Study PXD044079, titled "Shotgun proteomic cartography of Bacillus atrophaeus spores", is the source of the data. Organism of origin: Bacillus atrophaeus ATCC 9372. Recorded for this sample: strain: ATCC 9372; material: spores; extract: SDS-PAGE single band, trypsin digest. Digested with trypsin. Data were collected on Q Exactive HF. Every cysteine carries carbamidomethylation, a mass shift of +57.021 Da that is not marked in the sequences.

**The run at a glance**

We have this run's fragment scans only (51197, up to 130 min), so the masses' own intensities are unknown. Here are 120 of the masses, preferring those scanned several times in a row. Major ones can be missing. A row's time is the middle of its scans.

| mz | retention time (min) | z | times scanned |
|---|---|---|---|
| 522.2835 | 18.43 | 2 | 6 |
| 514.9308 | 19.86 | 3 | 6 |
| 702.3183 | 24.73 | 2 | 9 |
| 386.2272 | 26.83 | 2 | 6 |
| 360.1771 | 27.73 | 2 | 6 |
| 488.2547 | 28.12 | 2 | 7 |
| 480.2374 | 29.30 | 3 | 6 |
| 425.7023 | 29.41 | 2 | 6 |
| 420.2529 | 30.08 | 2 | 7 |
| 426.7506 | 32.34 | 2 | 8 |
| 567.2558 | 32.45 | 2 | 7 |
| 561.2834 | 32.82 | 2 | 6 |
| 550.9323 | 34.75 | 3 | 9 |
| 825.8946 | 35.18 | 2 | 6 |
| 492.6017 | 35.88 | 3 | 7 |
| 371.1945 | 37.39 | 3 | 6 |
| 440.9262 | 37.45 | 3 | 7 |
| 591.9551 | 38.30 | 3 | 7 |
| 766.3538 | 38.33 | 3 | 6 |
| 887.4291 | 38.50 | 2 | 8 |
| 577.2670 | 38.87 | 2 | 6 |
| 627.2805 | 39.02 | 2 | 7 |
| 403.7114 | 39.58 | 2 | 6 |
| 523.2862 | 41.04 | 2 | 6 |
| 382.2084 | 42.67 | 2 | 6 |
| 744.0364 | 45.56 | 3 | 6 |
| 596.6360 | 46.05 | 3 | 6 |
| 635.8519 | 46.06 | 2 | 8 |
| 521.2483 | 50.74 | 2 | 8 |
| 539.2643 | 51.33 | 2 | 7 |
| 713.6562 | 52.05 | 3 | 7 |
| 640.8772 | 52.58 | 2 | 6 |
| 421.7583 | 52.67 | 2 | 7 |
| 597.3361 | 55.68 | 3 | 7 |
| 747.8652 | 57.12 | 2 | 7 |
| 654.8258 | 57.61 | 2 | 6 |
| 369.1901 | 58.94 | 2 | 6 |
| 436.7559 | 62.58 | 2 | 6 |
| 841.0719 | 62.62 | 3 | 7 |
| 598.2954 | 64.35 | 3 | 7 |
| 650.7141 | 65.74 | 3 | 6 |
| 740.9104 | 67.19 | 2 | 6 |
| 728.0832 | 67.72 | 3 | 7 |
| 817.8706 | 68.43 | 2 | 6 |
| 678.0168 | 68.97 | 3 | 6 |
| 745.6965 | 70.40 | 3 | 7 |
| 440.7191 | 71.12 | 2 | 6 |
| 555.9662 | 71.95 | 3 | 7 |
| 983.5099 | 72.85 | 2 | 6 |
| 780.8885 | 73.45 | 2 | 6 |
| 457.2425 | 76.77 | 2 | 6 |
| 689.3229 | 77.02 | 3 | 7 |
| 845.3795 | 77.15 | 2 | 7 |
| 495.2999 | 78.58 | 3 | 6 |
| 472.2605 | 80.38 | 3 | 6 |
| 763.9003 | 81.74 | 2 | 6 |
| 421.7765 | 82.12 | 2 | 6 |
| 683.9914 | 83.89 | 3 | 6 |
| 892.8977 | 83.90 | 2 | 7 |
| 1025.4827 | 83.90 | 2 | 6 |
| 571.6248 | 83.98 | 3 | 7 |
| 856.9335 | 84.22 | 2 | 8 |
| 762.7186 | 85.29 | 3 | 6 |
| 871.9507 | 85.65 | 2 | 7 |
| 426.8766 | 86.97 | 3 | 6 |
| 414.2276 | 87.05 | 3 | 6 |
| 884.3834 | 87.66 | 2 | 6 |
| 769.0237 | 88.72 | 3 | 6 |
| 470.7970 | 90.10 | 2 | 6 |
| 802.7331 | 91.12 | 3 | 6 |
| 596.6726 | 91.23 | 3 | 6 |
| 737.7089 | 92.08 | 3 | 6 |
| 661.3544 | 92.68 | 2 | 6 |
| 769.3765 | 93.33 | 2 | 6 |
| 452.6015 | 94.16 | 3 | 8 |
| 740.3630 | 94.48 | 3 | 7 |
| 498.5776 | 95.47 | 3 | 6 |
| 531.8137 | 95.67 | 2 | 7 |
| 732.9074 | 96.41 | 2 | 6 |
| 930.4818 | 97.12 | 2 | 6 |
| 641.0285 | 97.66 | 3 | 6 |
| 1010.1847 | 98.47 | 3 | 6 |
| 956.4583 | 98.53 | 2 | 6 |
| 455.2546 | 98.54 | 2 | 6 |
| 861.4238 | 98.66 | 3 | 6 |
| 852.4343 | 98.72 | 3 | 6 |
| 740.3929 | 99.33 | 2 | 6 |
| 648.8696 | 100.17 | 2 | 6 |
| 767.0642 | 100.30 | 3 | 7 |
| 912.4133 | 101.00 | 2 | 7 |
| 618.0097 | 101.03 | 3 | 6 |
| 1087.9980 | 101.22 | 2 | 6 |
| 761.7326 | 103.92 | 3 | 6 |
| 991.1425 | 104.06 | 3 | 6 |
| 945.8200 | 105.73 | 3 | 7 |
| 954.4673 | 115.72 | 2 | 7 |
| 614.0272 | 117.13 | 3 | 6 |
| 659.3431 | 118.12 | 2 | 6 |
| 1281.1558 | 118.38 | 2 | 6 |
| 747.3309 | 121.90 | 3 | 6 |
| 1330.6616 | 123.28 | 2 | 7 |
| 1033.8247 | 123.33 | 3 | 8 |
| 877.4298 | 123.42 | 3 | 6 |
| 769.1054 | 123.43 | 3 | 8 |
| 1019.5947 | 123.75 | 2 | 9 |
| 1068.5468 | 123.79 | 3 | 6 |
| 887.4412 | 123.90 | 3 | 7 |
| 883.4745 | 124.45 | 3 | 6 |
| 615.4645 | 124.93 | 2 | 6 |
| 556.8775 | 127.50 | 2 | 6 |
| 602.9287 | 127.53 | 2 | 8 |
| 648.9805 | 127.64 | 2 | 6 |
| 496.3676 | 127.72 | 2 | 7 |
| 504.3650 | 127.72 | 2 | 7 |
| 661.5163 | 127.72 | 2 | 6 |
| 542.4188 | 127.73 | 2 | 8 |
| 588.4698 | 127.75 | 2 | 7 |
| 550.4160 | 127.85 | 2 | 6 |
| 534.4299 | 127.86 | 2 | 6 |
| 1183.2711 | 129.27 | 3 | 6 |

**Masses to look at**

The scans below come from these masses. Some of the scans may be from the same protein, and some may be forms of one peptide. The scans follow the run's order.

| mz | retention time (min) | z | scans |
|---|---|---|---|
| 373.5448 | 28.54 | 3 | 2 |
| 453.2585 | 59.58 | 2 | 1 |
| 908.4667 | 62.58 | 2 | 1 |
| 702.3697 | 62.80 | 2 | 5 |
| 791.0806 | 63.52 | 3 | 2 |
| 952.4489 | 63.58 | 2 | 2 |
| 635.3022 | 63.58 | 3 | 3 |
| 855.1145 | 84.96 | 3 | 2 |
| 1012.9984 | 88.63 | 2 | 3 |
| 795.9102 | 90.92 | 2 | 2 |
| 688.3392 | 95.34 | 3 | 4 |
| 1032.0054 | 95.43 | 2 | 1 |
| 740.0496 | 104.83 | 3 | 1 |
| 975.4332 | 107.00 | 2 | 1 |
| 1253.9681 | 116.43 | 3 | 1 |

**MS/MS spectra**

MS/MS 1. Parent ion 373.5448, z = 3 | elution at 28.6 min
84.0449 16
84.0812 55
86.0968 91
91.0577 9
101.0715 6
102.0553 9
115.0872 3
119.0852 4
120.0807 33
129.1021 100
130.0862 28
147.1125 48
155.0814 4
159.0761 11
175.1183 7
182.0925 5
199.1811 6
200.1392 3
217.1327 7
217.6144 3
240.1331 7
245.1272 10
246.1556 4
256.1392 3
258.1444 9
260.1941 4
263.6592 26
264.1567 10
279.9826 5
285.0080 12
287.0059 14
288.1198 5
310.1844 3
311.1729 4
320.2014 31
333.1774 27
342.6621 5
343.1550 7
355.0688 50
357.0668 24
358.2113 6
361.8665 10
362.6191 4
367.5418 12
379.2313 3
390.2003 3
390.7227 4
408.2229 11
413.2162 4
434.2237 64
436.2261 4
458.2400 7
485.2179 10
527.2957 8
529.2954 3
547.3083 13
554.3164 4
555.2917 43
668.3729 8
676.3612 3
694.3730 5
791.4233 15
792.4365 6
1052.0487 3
Peptide: QAKPFLTGEK (99%)
Source protein: Bifunctional protein GlmU (glmU, A0ABM5M3B8)
Fragment assignments: 147.1125 = y1 | 333.1774 = y3 | 434.2237 = y4 | 217.6144 = y4++ | 547.3083 = y5 | 694.3730 = y6 | 791.4233 = y7 | 129.1021 = y1-H2O | 130.0862 = y1-NH3 | 258.1444 = y2-H2O | 529.2954 = y5-H2O | 676.3612 = y6-H2O | 182.0925 = b2-H2O | 310.1844 = b3-H2O | 311.1729 = b3-NH3 | 408.2229 = b4-NH3 | 554.3164 = b5-H2O | 555.2917 = b5-NH3 | 668.3729 = b6-NH3 | 101.0715 = a1 | 367.5418 = precursor-H2O+++ | 159.0761 = int(TG) | 200.1392 = int(AK) | 217.1327 = int(PF-CO) | 245.1272 = int(PF) | 288.1198 = int(TGE) | 358.2113 = int(PFL) | 84.0449 = immonium E-H2O | 84.0812 = immonium K-NH3 | 86.0968 = immonium L/I | 102.0553 = immonium E | 120.0807 = immonium F

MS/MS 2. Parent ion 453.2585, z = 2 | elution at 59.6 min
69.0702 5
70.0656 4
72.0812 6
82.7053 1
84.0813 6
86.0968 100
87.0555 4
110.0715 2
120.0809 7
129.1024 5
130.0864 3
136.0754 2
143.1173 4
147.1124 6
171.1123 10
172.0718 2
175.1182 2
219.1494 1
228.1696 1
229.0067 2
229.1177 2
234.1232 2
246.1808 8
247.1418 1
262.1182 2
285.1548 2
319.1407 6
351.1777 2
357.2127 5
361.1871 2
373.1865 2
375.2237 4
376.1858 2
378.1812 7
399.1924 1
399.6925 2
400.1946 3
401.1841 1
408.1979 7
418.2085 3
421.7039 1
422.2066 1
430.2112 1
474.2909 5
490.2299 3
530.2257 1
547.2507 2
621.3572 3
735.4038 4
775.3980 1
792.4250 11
Peptide: IGNFVEVK (99%)
Source protein: Bifunctional protein GlmU (glmU, A0ABM5M3B8)
Fragment assignments: 147.1124 = y1 | 246.1808 = y2 | 375.2237 = y3 | 474.2909 = y4 | 621.3572 = y5 | 735.4038 = y6 | 792.4250 = y7 | 171.1123 = b2 | 285.1548 = b3 | 129.1024 = y1-H2O | 130.0864 = y1-NH3 | 228.1696 = y2-H2O | 357.2127 = y3-H2O | 775.3980 = y7-NH3 | 143.1173 = a2 | 172.0718 = int(GN) | 219.1494 = int(FV-CO) | 229.1177 = int(VE) | 234.1232 = int(NF-CO) | 247.1418 = int(FV) | 262.1182 = int(NF) | 319.1407 = int(GNF) | 361.1871 = int(NFV) | 376.1858 = int(FVE) | 418.2085 = int(GNFV) | 490.2299 = int(NFVE) | 72.0812 = immonium V | 84.0813 = immonium K-NH3 | 86.0968 = immonium L/I | 87.0555 = immonium N | 120.0809 = immonium F

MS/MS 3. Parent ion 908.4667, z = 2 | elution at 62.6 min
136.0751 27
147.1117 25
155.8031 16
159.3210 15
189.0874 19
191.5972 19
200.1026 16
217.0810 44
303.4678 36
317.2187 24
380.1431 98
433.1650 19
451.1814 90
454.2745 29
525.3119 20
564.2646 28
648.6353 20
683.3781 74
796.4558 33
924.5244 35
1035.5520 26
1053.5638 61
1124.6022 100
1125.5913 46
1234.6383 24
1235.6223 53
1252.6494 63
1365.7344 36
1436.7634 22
Peptide: SEYALQAEQLGTAHAVK (99%)
Source protein: Bifunctional protein GlmU (glmU, A0ABM5M3B8)
Fragment assignments: 147.1117 = y1 | 317.2187 = y3 | 454.2745 = y4 | 525.3119 = y5 | 683.3781 = y7 | 796.4558 = y8 | 924.5244 = y9 | 1053.5638 = y10 | 1124.6022 = y11 | 1252.6494 = y12 | 1365.7344 = y13 | 1436.7634 = y14 | 217.0810 = b2 | 380.1431 = b3 | 451.1814 = b4 | 564.2646 = b5 | 1035.5520 = y10-H2O | 1234.6383 = y12-H2O | 1235.6223 = y12-NH3 | 433.1650 = b4-H2O | 189.0874 = a2 | 200.1026 = int(QA) | 136.0751 = immonium Y

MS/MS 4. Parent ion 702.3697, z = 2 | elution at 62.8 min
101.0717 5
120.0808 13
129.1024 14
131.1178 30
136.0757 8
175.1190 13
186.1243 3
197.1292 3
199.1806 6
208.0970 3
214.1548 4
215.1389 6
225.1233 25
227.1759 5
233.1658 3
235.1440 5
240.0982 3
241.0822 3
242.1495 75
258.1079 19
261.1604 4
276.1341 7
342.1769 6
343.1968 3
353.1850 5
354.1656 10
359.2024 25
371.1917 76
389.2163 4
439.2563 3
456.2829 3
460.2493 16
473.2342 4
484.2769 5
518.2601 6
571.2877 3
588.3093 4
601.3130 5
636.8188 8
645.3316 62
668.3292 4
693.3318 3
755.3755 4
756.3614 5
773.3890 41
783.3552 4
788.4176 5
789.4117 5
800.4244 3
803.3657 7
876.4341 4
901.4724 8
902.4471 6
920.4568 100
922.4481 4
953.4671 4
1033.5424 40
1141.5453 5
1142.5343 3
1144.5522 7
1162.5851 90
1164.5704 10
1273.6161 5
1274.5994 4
Peptide: IQEIFQGQTPSR (99%)
Source protein: CotJC protein (BATR1942_10415, A0ABM5LYM1)
Fragment assignments: 175.1190 = y1 | 359.2024 = y3 | 460.2493 = y4 | 588.3093 = y5 | 645.3316 = y6 | 773.3890 = y7 | 920.4568 = y8 | 1033.5424 = y9 | 1162.5851 = y10 | 242.1495 = b2 | 371.1917 = b3 | 484.2769 = b4 | 342.1769 = y3-NH3 | 571.2877 = y5-NH3 | 755.3755 = y7-H2O | 756.3614 = y7-NH3 | 902.4471 = y8-H2O | 1273.6161 = y11-NH3 | 636.8188 = y11-H2O++ | 225.1233 = b2-NH3 | 353.1850 = b3-H2O | 354.1656 = b3-NH3 | 214.1548 = a2 | 343.1968 = a3 | 456.2829 = a4 | 233.1658 = int(IF-CO) | 240.0982 = int(QE-H2O) | 258.1079 = int(QE) | 261.1604 = int(IF) | 276.1341 = int(FQ) | 389.2163 = int(IFQ) | 518.2601 = int(QEIF) | 101.0717 = immonium Q | 120.0808 = immonium F

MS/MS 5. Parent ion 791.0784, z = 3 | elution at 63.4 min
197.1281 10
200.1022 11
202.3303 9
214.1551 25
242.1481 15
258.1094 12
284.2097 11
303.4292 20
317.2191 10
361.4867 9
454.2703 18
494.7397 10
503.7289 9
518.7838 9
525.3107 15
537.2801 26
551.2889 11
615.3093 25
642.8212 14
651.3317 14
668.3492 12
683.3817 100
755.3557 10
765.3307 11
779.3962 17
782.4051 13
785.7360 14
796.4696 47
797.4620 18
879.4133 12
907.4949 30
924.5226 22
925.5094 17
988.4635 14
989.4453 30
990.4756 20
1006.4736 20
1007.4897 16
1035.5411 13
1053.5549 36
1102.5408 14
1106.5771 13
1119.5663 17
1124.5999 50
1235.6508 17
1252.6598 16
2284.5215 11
Compared with scan 3, this peptide measures about 555.29 Da heavier. Shared peaks include that scan's y4, y5, y7, y8, y9, y10, y11 and y12. Shifted by that mass: that scan's b4 to 1006.4736 (b9 here), b5 to 1119.5663 (b10 here).
Peptide: QLGEKSEYALQAEQLGTAHAVK (99%)
Source protein: Bifunctional protein GlmU (glmU, A0ABM5M3B8)
Fragment assignments: 317.2191 = y3 | 454.2703 = y4 | 525.3107 = y5 | 683.3817 = y7 | 796.4696 = y8 | 924.5226 = y9 | 1053.5549 = y10 | 1124.5999 = y11 | 1252.6598 = y12 | 242.1481 = b2 | 1006.4736 = b9 | 1119.5663 = b10 | 907.4949 = y9-NH3 | 1035.5411 = y10-H2O | 1106.5771 = y11-H2O | 1235.6508 = y12-NH3 | 755.3557 = b7-NH3 | 988.4635 = b9-H2O | 989.4453 = b9-NH3 | 494.7397 = b9-H2O++ | 1102.5408 = b10-NH3 | 551.2889 = b10-H2O++ | 615.3093 = b11-H2O++ | 651.3317 = b12-NH3++ | 214.1551 = a2 | 200.1022 = int(QA) | 258.1094 = int(EQ)

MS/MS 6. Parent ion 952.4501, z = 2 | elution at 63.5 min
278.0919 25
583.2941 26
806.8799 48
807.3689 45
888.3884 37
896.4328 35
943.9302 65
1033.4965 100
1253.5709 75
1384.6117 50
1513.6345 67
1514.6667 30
Peptide: KYVEMGYHNAQFNFR (99%)
Source protein: CotJC protein (BATR1942_10415, A0ABM5LYM1)
Fragment assignments: 583.2941 = y4 | 896.4328 = y7 | 1033.4965 = y8 | 1253.5709 = y10 | 1384.6117 = y11 | 1513.6345 = y12 | 806.8799 = y13++ | 888.3884 = y14++ | 943.9302 = precursor-NH3++

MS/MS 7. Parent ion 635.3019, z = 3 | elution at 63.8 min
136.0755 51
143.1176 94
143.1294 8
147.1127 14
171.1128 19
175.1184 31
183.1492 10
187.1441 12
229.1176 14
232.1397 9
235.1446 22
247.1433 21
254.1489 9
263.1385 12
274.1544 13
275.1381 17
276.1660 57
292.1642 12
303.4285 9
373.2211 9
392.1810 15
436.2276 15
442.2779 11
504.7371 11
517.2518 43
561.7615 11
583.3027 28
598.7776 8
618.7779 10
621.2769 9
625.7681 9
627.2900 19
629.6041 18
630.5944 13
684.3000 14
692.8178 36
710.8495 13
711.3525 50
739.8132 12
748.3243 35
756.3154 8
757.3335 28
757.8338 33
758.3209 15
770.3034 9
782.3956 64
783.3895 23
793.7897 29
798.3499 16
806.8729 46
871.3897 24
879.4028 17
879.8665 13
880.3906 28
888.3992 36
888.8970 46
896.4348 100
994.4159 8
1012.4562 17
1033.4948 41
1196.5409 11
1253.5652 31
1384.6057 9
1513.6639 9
The same neutral mass as scan 6, in a different charge state and at about the same time. The peaks in common include that scan's y4, y7, y8, y10, y11, y12, y13++ and y14++.
Peptide: KYVEMGYHNAQFNFR (99%)
Source protein: CotJC protein (BATR1942_10415, A0ABM5LYM1)
Fragment assignments: 175.1184 = y1 | 436.2276 = y3 | 583.3027 = y4 | 711.3525 = y5 | 782.3956 = y6 | 896.4348 = y7 | 1033.4948 = y8 | 517.2518 = y8++ | 1196.5409 = y9 | 598.7776 = y9++ | 1253.5652 = y10 | 627.2900 = y10++ | 1384.6057 = y11 | 692.8178 = y11++ | 1513.6639 = y12 | 757.3335 = y12++ | 806.8729 = y13++ | 888.3992 = y14++ | 292.1642 = b2 | 871.3897 = b7 | 504.7371 = b8++ | 561.7615 = b9++ | 879.4028 = y7-NH3 | 618.7779 = y10-NH3++ | 684.3000 = y11-NH3++ | 748.3243 = y12-H2O++ | 798.3499 = y13-NH3++ | 274.1544 = b2-H2O | 275.1381 = b2-NH3 | 373.2211 = b3-H2O | 229.1176 = int(VE) | 235.1446 = int(YV-CO) | 263.1385 = int(YV) | 392.1810 = int(YVE) | 136.0755 = immonium Y | 757.8338 = y12++ 13C | 888.8970 = y14++ 13C

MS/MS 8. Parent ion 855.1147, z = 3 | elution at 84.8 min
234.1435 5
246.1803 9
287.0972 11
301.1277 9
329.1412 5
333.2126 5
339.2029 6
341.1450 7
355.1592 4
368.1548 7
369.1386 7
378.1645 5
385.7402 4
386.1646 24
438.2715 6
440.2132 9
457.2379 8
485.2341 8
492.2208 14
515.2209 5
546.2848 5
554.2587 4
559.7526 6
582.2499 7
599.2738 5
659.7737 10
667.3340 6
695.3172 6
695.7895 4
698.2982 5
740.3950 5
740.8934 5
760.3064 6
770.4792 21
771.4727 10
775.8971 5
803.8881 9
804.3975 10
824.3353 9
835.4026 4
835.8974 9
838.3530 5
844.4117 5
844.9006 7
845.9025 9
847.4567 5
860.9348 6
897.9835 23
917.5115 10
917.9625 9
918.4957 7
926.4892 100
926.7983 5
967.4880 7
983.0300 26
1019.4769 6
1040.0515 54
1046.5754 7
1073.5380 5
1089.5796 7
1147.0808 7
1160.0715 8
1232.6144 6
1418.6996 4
Peptide: VGNDVNIGPFAHIRPESTIGNEVK (99%)
Source protein: Bifunctional protein GlmU (glmU, A0ABM5M3B8)
Fragment assignments: 246.1803 = y2 | 546.2848 = y5 | 847.4567 = y8 | 1073.5380 = y10 | 740.3950 = y13++ | 897.9835 = y16++ | 926.4892 = y17++ | 983.0300 = y18++ | 1040.0515 = y19++ | 1089.5796 = y20++ | 1147.0808 = y21++ | 1232.6144 = y23++ | 386.1646 = b4 | 485.2341 = b5 | 599.2738 = b6 | 917.9625 = y17-NH3++ | 368.1548 = b4-H2O | 369.1386 = b4-NH3 | 582.2499 = b6-NH3 | 457.2379 = a5 | 287.0972 = int(GND) | 329.1412 = int(NDV) | 740.8934 = y13++ 13C

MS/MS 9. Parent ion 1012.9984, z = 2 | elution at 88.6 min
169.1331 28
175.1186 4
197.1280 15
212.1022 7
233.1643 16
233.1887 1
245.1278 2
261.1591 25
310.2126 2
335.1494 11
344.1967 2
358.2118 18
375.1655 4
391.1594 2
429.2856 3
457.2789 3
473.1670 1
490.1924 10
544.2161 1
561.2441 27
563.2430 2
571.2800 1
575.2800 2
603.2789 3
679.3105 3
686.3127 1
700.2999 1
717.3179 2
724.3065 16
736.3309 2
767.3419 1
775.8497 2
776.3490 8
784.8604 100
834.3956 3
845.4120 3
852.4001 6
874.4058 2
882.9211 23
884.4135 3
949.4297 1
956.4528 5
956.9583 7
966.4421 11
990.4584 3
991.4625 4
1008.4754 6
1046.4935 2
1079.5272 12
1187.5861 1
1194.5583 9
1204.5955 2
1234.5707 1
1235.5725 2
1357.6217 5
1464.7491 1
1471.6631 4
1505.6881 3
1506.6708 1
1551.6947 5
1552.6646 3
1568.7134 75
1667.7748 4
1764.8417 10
Peptide: LFPVPNYDINKYPECR (99%)
Source protein: CotJC protein (BATR1942_10415, A0ABM5LYM1)
Fragment assignments: 175.1186 = y1 | 335.1494 = y2 | 561.2441 = y4 | 724.3065 = y5 | 852.4001 = y6 | 966.4421 = y7 | 1079.5272 = y8 | 1194.5583 = y9 | 1357.6217 = y10 | 679.3105 = y10++ | 1471.6631 = y11 | 736.3309 = y11++ | 1568.7134 = y12 | 784.8604 = y12++ | 1667.7748 = y13 | 834.3956 = y13++ | 1764.8417 = y14 | 882.9211 = y14++ | 956.4528 = y15++ | 261.1591 = b2 | 358.2118 = b3 | 457.2789 = b4 | 1464.7491 = b12 | 544.2161 = y4-NH3 | 1551.6947 = y12-NH3 | 775.8497 = y12-H2O++ | 776.3490 = y12-NH3++ | 874.4058 = y14-NH3++ | 233.1643 = a2 | 429.2856 = a4 | 169.1331 = int(PV-CO) | 197.1280 = int(PV) | 212.1022 = int(PN) | 245.1278 = int(FP) | 344.1967 = int(FPV) | 375.1655 = int(PNY) | 490.1924 = int(PNYD) | 603.2789 = int(PNYDI) | 686.3127 = int(PVPNYD) | 717.3179 = int(PNYDIN) | 956.9583 = y15++ 13C

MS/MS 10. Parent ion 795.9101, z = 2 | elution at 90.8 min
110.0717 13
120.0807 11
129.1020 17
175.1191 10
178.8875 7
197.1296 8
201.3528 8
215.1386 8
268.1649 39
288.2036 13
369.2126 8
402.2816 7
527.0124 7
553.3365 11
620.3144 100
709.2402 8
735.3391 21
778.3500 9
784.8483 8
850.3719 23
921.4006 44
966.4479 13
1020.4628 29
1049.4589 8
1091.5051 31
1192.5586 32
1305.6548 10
Peptide: ATILTAVADDPAGYGR (99%)
Source protein: Bifunctional protein GlmU (glmU, A0ABM5M3B8)
Fragment assignments: 175.1191 = y1 | 620.3144 = y6 | 735.3391 = y7 | 850.3719 = y8 | 921.4006 = y9 | 1020.4628 = y10 | 1091.5051 = y11 | 1192.5586 = y12 | 1305.6548 = y13 | 268.1649 = b3-H2O | 553.3365 = b6-H2O | 197.1296 = int(TI-H2O) | 215.1386 = int(TI)

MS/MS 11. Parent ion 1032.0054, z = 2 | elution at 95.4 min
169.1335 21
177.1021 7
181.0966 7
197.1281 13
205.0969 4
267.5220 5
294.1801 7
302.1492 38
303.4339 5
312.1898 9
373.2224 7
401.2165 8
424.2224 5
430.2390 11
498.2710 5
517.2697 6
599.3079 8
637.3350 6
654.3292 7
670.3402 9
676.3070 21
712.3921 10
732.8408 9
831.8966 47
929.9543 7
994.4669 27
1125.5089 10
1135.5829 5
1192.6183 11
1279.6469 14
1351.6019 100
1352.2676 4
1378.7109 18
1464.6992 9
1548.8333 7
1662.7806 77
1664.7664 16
Peptide: GFPVPTLPEMPNEHSPGTR (99%)
Source protein: CotJC protein (BATR1942_10415, A0ABM5LYM1)
Fragment assignments: 430.2390 = y4 | 517.2697 = y5 | 654.3292 = y6 | 994.4669 = y9 | 1125.5089 = y10 | 1351.6019 = y12 | 676.3070 = y12++ | 1464.6992 = y13 | 732.8408 = y13++ | 1662.7806 = y15 | 831.8966 = y15++ | 929.9543 = y17++ | 205.0969 = b2 | 302.1492 = b3 | 401.2165 = b4 | 498.2710 = b5 | 599.3079 = b6 | 712.3921 = b7 | 177.1021 = a2 | 373.2224 = a4 | 169.1335 = int(PV-CO) | 197.1281 = int(PV) | 294.1801 = int(PVP) | 312.1898 = int(PTL)

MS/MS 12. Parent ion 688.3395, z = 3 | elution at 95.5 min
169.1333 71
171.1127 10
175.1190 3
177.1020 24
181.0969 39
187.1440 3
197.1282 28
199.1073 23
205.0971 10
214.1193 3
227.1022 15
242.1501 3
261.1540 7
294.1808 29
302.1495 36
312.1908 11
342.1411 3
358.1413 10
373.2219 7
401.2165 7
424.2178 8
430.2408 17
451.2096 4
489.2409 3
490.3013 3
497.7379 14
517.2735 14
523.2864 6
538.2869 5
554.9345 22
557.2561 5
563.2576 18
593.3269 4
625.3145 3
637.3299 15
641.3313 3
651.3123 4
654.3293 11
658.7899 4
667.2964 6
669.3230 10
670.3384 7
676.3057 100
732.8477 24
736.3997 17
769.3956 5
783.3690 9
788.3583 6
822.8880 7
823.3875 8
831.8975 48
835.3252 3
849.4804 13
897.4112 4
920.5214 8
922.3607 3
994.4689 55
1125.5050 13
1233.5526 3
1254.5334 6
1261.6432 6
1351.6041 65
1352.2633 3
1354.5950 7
The same neutral mass as scan 11, in a different charge state and at about the same time. Shared peaks include that scan's y5, y6, y9, y10, y12, y12++, y13++ and y15++.
Peptide: GFPVPTLPEMPNEHSPGTR (99%)
Source protein: CotJC protein (BATR1942_10415, A0ABM5LYM1)
Fragment assignments: 175.1190 = y1 | 430.2408 = y4 | 517.2735 = y5 | 654.3293 = y6 | 783.3690 = y7 | 897.4112 = y8 | 994.4689 = y9 | 497.7379 = y9++ | 1125.5050 = y10 | 563.2576 = y10++ | 1351.6041 = y12 | 676.3057 = y12++ | 732.8477 = y13++ | 831.8975 = y15++ | 205.0971 = b2 | 302.1495 = b3 | 401.2165 = b4 | 667.2964 = y12-H2O++ | 822.8880 = y15-H2O++ | 823.3875 = y15-NH3++ | 177.1020 = a2 | 373.2219 = a4 | 169.1333 = int(PV-CO) | 171.1127 = int(PT-CO) | 181.0969 = int(PT-H2O) | 197.1282 = int(PV) | 199.1073 = int(PT) | 227.1022 = int(PE) | 294.1808 = int(PVP) | 312.1908 = int(PTL) | 358.1413 = int(PEM) | 538.2869 = int(PTLPE) | 669.3230 = int(PTLPEM)

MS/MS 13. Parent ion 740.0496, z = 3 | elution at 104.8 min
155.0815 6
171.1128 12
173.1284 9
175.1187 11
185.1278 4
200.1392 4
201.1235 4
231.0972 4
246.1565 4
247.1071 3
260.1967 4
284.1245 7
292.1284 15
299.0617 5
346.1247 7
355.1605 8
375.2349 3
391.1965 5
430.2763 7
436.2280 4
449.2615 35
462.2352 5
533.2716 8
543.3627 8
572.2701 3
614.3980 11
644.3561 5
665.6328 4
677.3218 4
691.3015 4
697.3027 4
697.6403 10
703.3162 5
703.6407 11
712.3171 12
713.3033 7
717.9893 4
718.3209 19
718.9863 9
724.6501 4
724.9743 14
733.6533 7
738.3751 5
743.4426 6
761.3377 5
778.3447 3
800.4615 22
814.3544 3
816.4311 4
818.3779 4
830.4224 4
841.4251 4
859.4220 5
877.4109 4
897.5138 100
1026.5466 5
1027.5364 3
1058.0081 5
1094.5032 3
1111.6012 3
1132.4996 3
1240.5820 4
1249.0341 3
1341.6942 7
Peptide: GAYVAAGSTVTEDVPGEALAIAR (99%)
Source protein: Bifunctional protein GlmU (glmU, A0ABM5M3B8)
Fragment assignments: 175.1187 = y1 | 246.1565 = y2 | 430.2763 = y4 | 543.3627 = y5 | 614.3980 = y6 | 743.4426 = y7 | 800.4615 = y8 | 897.5138 = y9 | 449.2615 = y9++ | 1111.6012 = y11 | 1341.6942 = y13 | 292.1284 = b3 | 391.1965 = b4 | 462.2352 = b5 | 533.2716 = b6 | 677.3218 = b8 | 859.4220 = b10-H2O | 155.0815 = int(PG) | 171.1128 = int(VA) | 173.1284 = int(TV-CO) | 185.1278 = int(AL) | 201.1235 = int(TV) | 231.0972 = int(TE) | 284.1245 = int(PGE) | 346.1247 = int(TED) | 355.1605 = int(PGEA)

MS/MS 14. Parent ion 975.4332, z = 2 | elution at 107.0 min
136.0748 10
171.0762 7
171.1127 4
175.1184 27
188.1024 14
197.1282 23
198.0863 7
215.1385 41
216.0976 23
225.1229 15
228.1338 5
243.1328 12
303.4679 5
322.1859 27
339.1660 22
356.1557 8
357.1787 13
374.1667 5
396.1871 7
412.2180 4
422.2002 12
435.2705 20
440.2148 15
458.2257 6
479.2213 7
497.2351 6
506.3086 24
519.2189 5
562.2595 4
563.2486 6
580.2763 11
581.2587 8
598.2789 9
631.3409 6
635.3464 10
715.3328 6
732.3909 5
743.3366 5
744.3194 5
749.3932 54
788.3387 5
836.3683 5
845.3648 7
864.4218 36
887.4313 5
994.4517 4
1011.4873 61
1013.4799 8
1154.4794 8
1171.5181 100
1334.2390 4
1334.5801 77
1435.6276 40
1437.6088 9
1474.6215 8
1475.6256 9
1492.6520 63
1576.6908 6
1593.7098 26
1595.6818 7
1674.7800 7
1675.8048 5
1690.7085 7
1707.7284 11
Peptide: EINTGTYCFDNEALFR (90%)
Source protein: Bifunctional protein GlmU (glmU, A0ABM5M3B8)
Fragment assignments: 175.1184 = y1 | 322.1859 = y2 | 435.2705 = y3 | 506.3086 = y4 | 635.3464 = y5 | 749.3932 = y6 | 864.4218 = y7 | 1011.4873 = y8 | 1171.5181 = y9 | 1334.5801 = y10 | 1435.6276 = y11 | 1492.6520 = y12 | 1593.7098 = y13 | 1707.7284 = y14 | 243.1328 = b2 | 357.1787 = b3 | 458.2257 = b4 | 994.4517 = y8-NH3 | 1154.4794 = y9-NH3 | 1474.6215 = y12-H2O | 1475.6256 = y12-NH3 | 1576.6908 = y13-NH3 | 788.3387 = y13-H2O++ | 1690.7085 = y14-NH3 | 845.3648 = y14-H2O++ | 225.1229 = b2-H2O | 339.1660 = b3-H2O | 440.2148 = b4-H2O | 497.2351 = b5-H2O | 598.2789 = b6-H2O | 215.1385 = a2 | 188.1024 = int(NT-CO) | 198.0863 = int(NT-H2O) | 216.0976 = int(NT) | 228.1338 = int(IN) | 374.1667 = int(NTGT) | 136.0748 = immonium Y

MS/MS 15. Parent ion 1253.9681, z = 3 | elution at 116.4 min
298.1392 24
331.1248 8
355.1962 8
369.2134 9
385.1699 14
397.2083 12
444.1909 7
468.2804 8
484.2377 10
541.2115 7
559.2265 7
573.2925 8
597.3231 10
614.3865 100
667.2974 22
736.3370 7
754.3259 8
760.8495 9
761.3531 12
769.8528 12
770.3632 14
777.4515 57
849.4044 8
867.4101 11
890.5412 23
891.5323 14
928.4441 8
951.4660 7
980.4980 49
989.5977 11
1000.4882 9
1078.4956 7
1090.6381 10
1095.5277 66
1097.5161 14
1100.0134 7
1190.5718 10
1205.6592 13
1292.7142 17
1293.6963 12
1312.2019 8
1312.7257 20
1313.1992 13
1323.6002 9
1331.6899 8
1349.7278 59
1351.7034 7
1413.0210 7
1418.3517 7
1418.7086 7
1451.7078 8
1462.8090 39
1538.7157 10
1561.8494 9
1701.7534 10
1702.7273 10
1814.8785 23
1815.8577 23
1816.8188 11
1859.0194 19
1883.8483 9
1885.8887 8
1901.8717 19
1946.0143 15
Peptide: HMQNGVSLIDPMNTYISPEAVIGSDTVIYPGTVIK (99%)
Source protein: Bifunctional protein GlmU (glmU, A0ABM5M3B8)
Fragment assignments: 614.3865 = y6 | 777.4515 = y7 | 890.5412 = y8 | 989.5977 = y9 | 1090.6381 = y10 | 1205.6592 = y11 | 1292.7142 = y12 | 1349.7278 = y13 | 1462.8090 = y14 | 1859.0194 = y18 | 1946.0143 = y19 | 667.2974 = b6 | 754.3259 = b7 | 867.4101 = b8 | 980.4980 = b9 | 1095.5277 = b10 | 1323.6002 = b12 | 1538.7157 = b14 | 769.8528 = b14++ | 1701.7534 = b15 | 1814.8785 = b16 | 1901.8717 = b17 | 951.4660 = b17++ | 1100.0134 = b20++ | 849.4044 = b8-H2O | 1078.4956 = b10-NH3 | 760.8495 = b14-H2O++ | 761.3531 = b14-NH3++ | 1883.8483 = b17-H2O | 298.1392 = int(PEA) | 355.1962 = int(PGTV) | 385.1699 = int(SPEA) | 397.2083 = int(PEAV) | 444.1909 = int(PMNT) | 468.2804 = int(PGTVI)

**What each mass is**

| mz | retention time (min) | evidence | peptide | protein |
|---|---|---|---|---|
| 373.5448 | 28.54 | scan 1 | QAKPFLTGEK | glmU |
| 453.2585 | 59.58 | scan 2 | IGNFVEVK | glmU |
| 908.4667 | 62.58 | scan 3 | SEYALQAEQLGTAHAVK | glmU |
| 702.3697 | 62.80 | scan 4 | IQEIFQGQTPSR | CotJC protein (A0ABM5LYM1) |
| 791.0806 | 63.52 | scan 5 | QLGEKSEYALQAEQLGTAHAVK | glmU |
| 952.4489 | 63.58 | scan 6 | KYVEMGYHNAQFNFR | CotJC protein (A0ABM5LYM1) |
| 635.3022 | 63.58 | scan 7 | KYVEMGYHNAQFNFR | CotJC protein (A0ABM5LYM1) |
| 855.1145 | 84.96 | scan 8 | VGNDVNIGPFAHIRPESTIGNEVK | glmU |
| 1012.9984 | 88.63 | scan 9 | LFPVPNYDINKYPECR | CotJC protein (A0ABM5LYM1) |
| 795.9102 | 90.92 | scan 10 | ATILTAVADDPAGYGR | glmU |
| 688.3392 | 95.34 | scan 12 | GFPVPTLPEMPNEHSPGTR | CotJC protein (A0ABM5LYM1) |
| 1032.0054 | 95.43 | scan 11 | GFPVPTLPEMPNEHSPGTR | CotJC protein (A0ABM5LYM1) |
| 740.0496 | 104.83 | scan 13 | GAYVAAGSTVTEDVPGEALAIAR | glmU |
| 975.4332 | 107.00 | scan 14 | EINTGTYCFDNEALFR | glmU |
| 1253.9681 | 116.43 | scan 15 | HMQNGVSLIDPMNTYISPEAVIGSDTVIYPGTVIK | glmU |

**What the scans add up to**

- Scans 1, 2, 3, 5, 8, 10, 13, 14 and 15: 9 peptides of Bifunctional protein GlmU (glmU, A0ABM5M3B8). These scans cover residues 63-94, 126-141, 168-183, 248-282, 320-351 and 418-440 of its 458 residues.
- Scans 4, 6, 7, 9, 11 and 12: 4 peptides of CotJC protein (BATR1942_10415, A0ABM5LYM1). These scans cover residues 203-233, 239-250 and 263-281 of its 285 residues.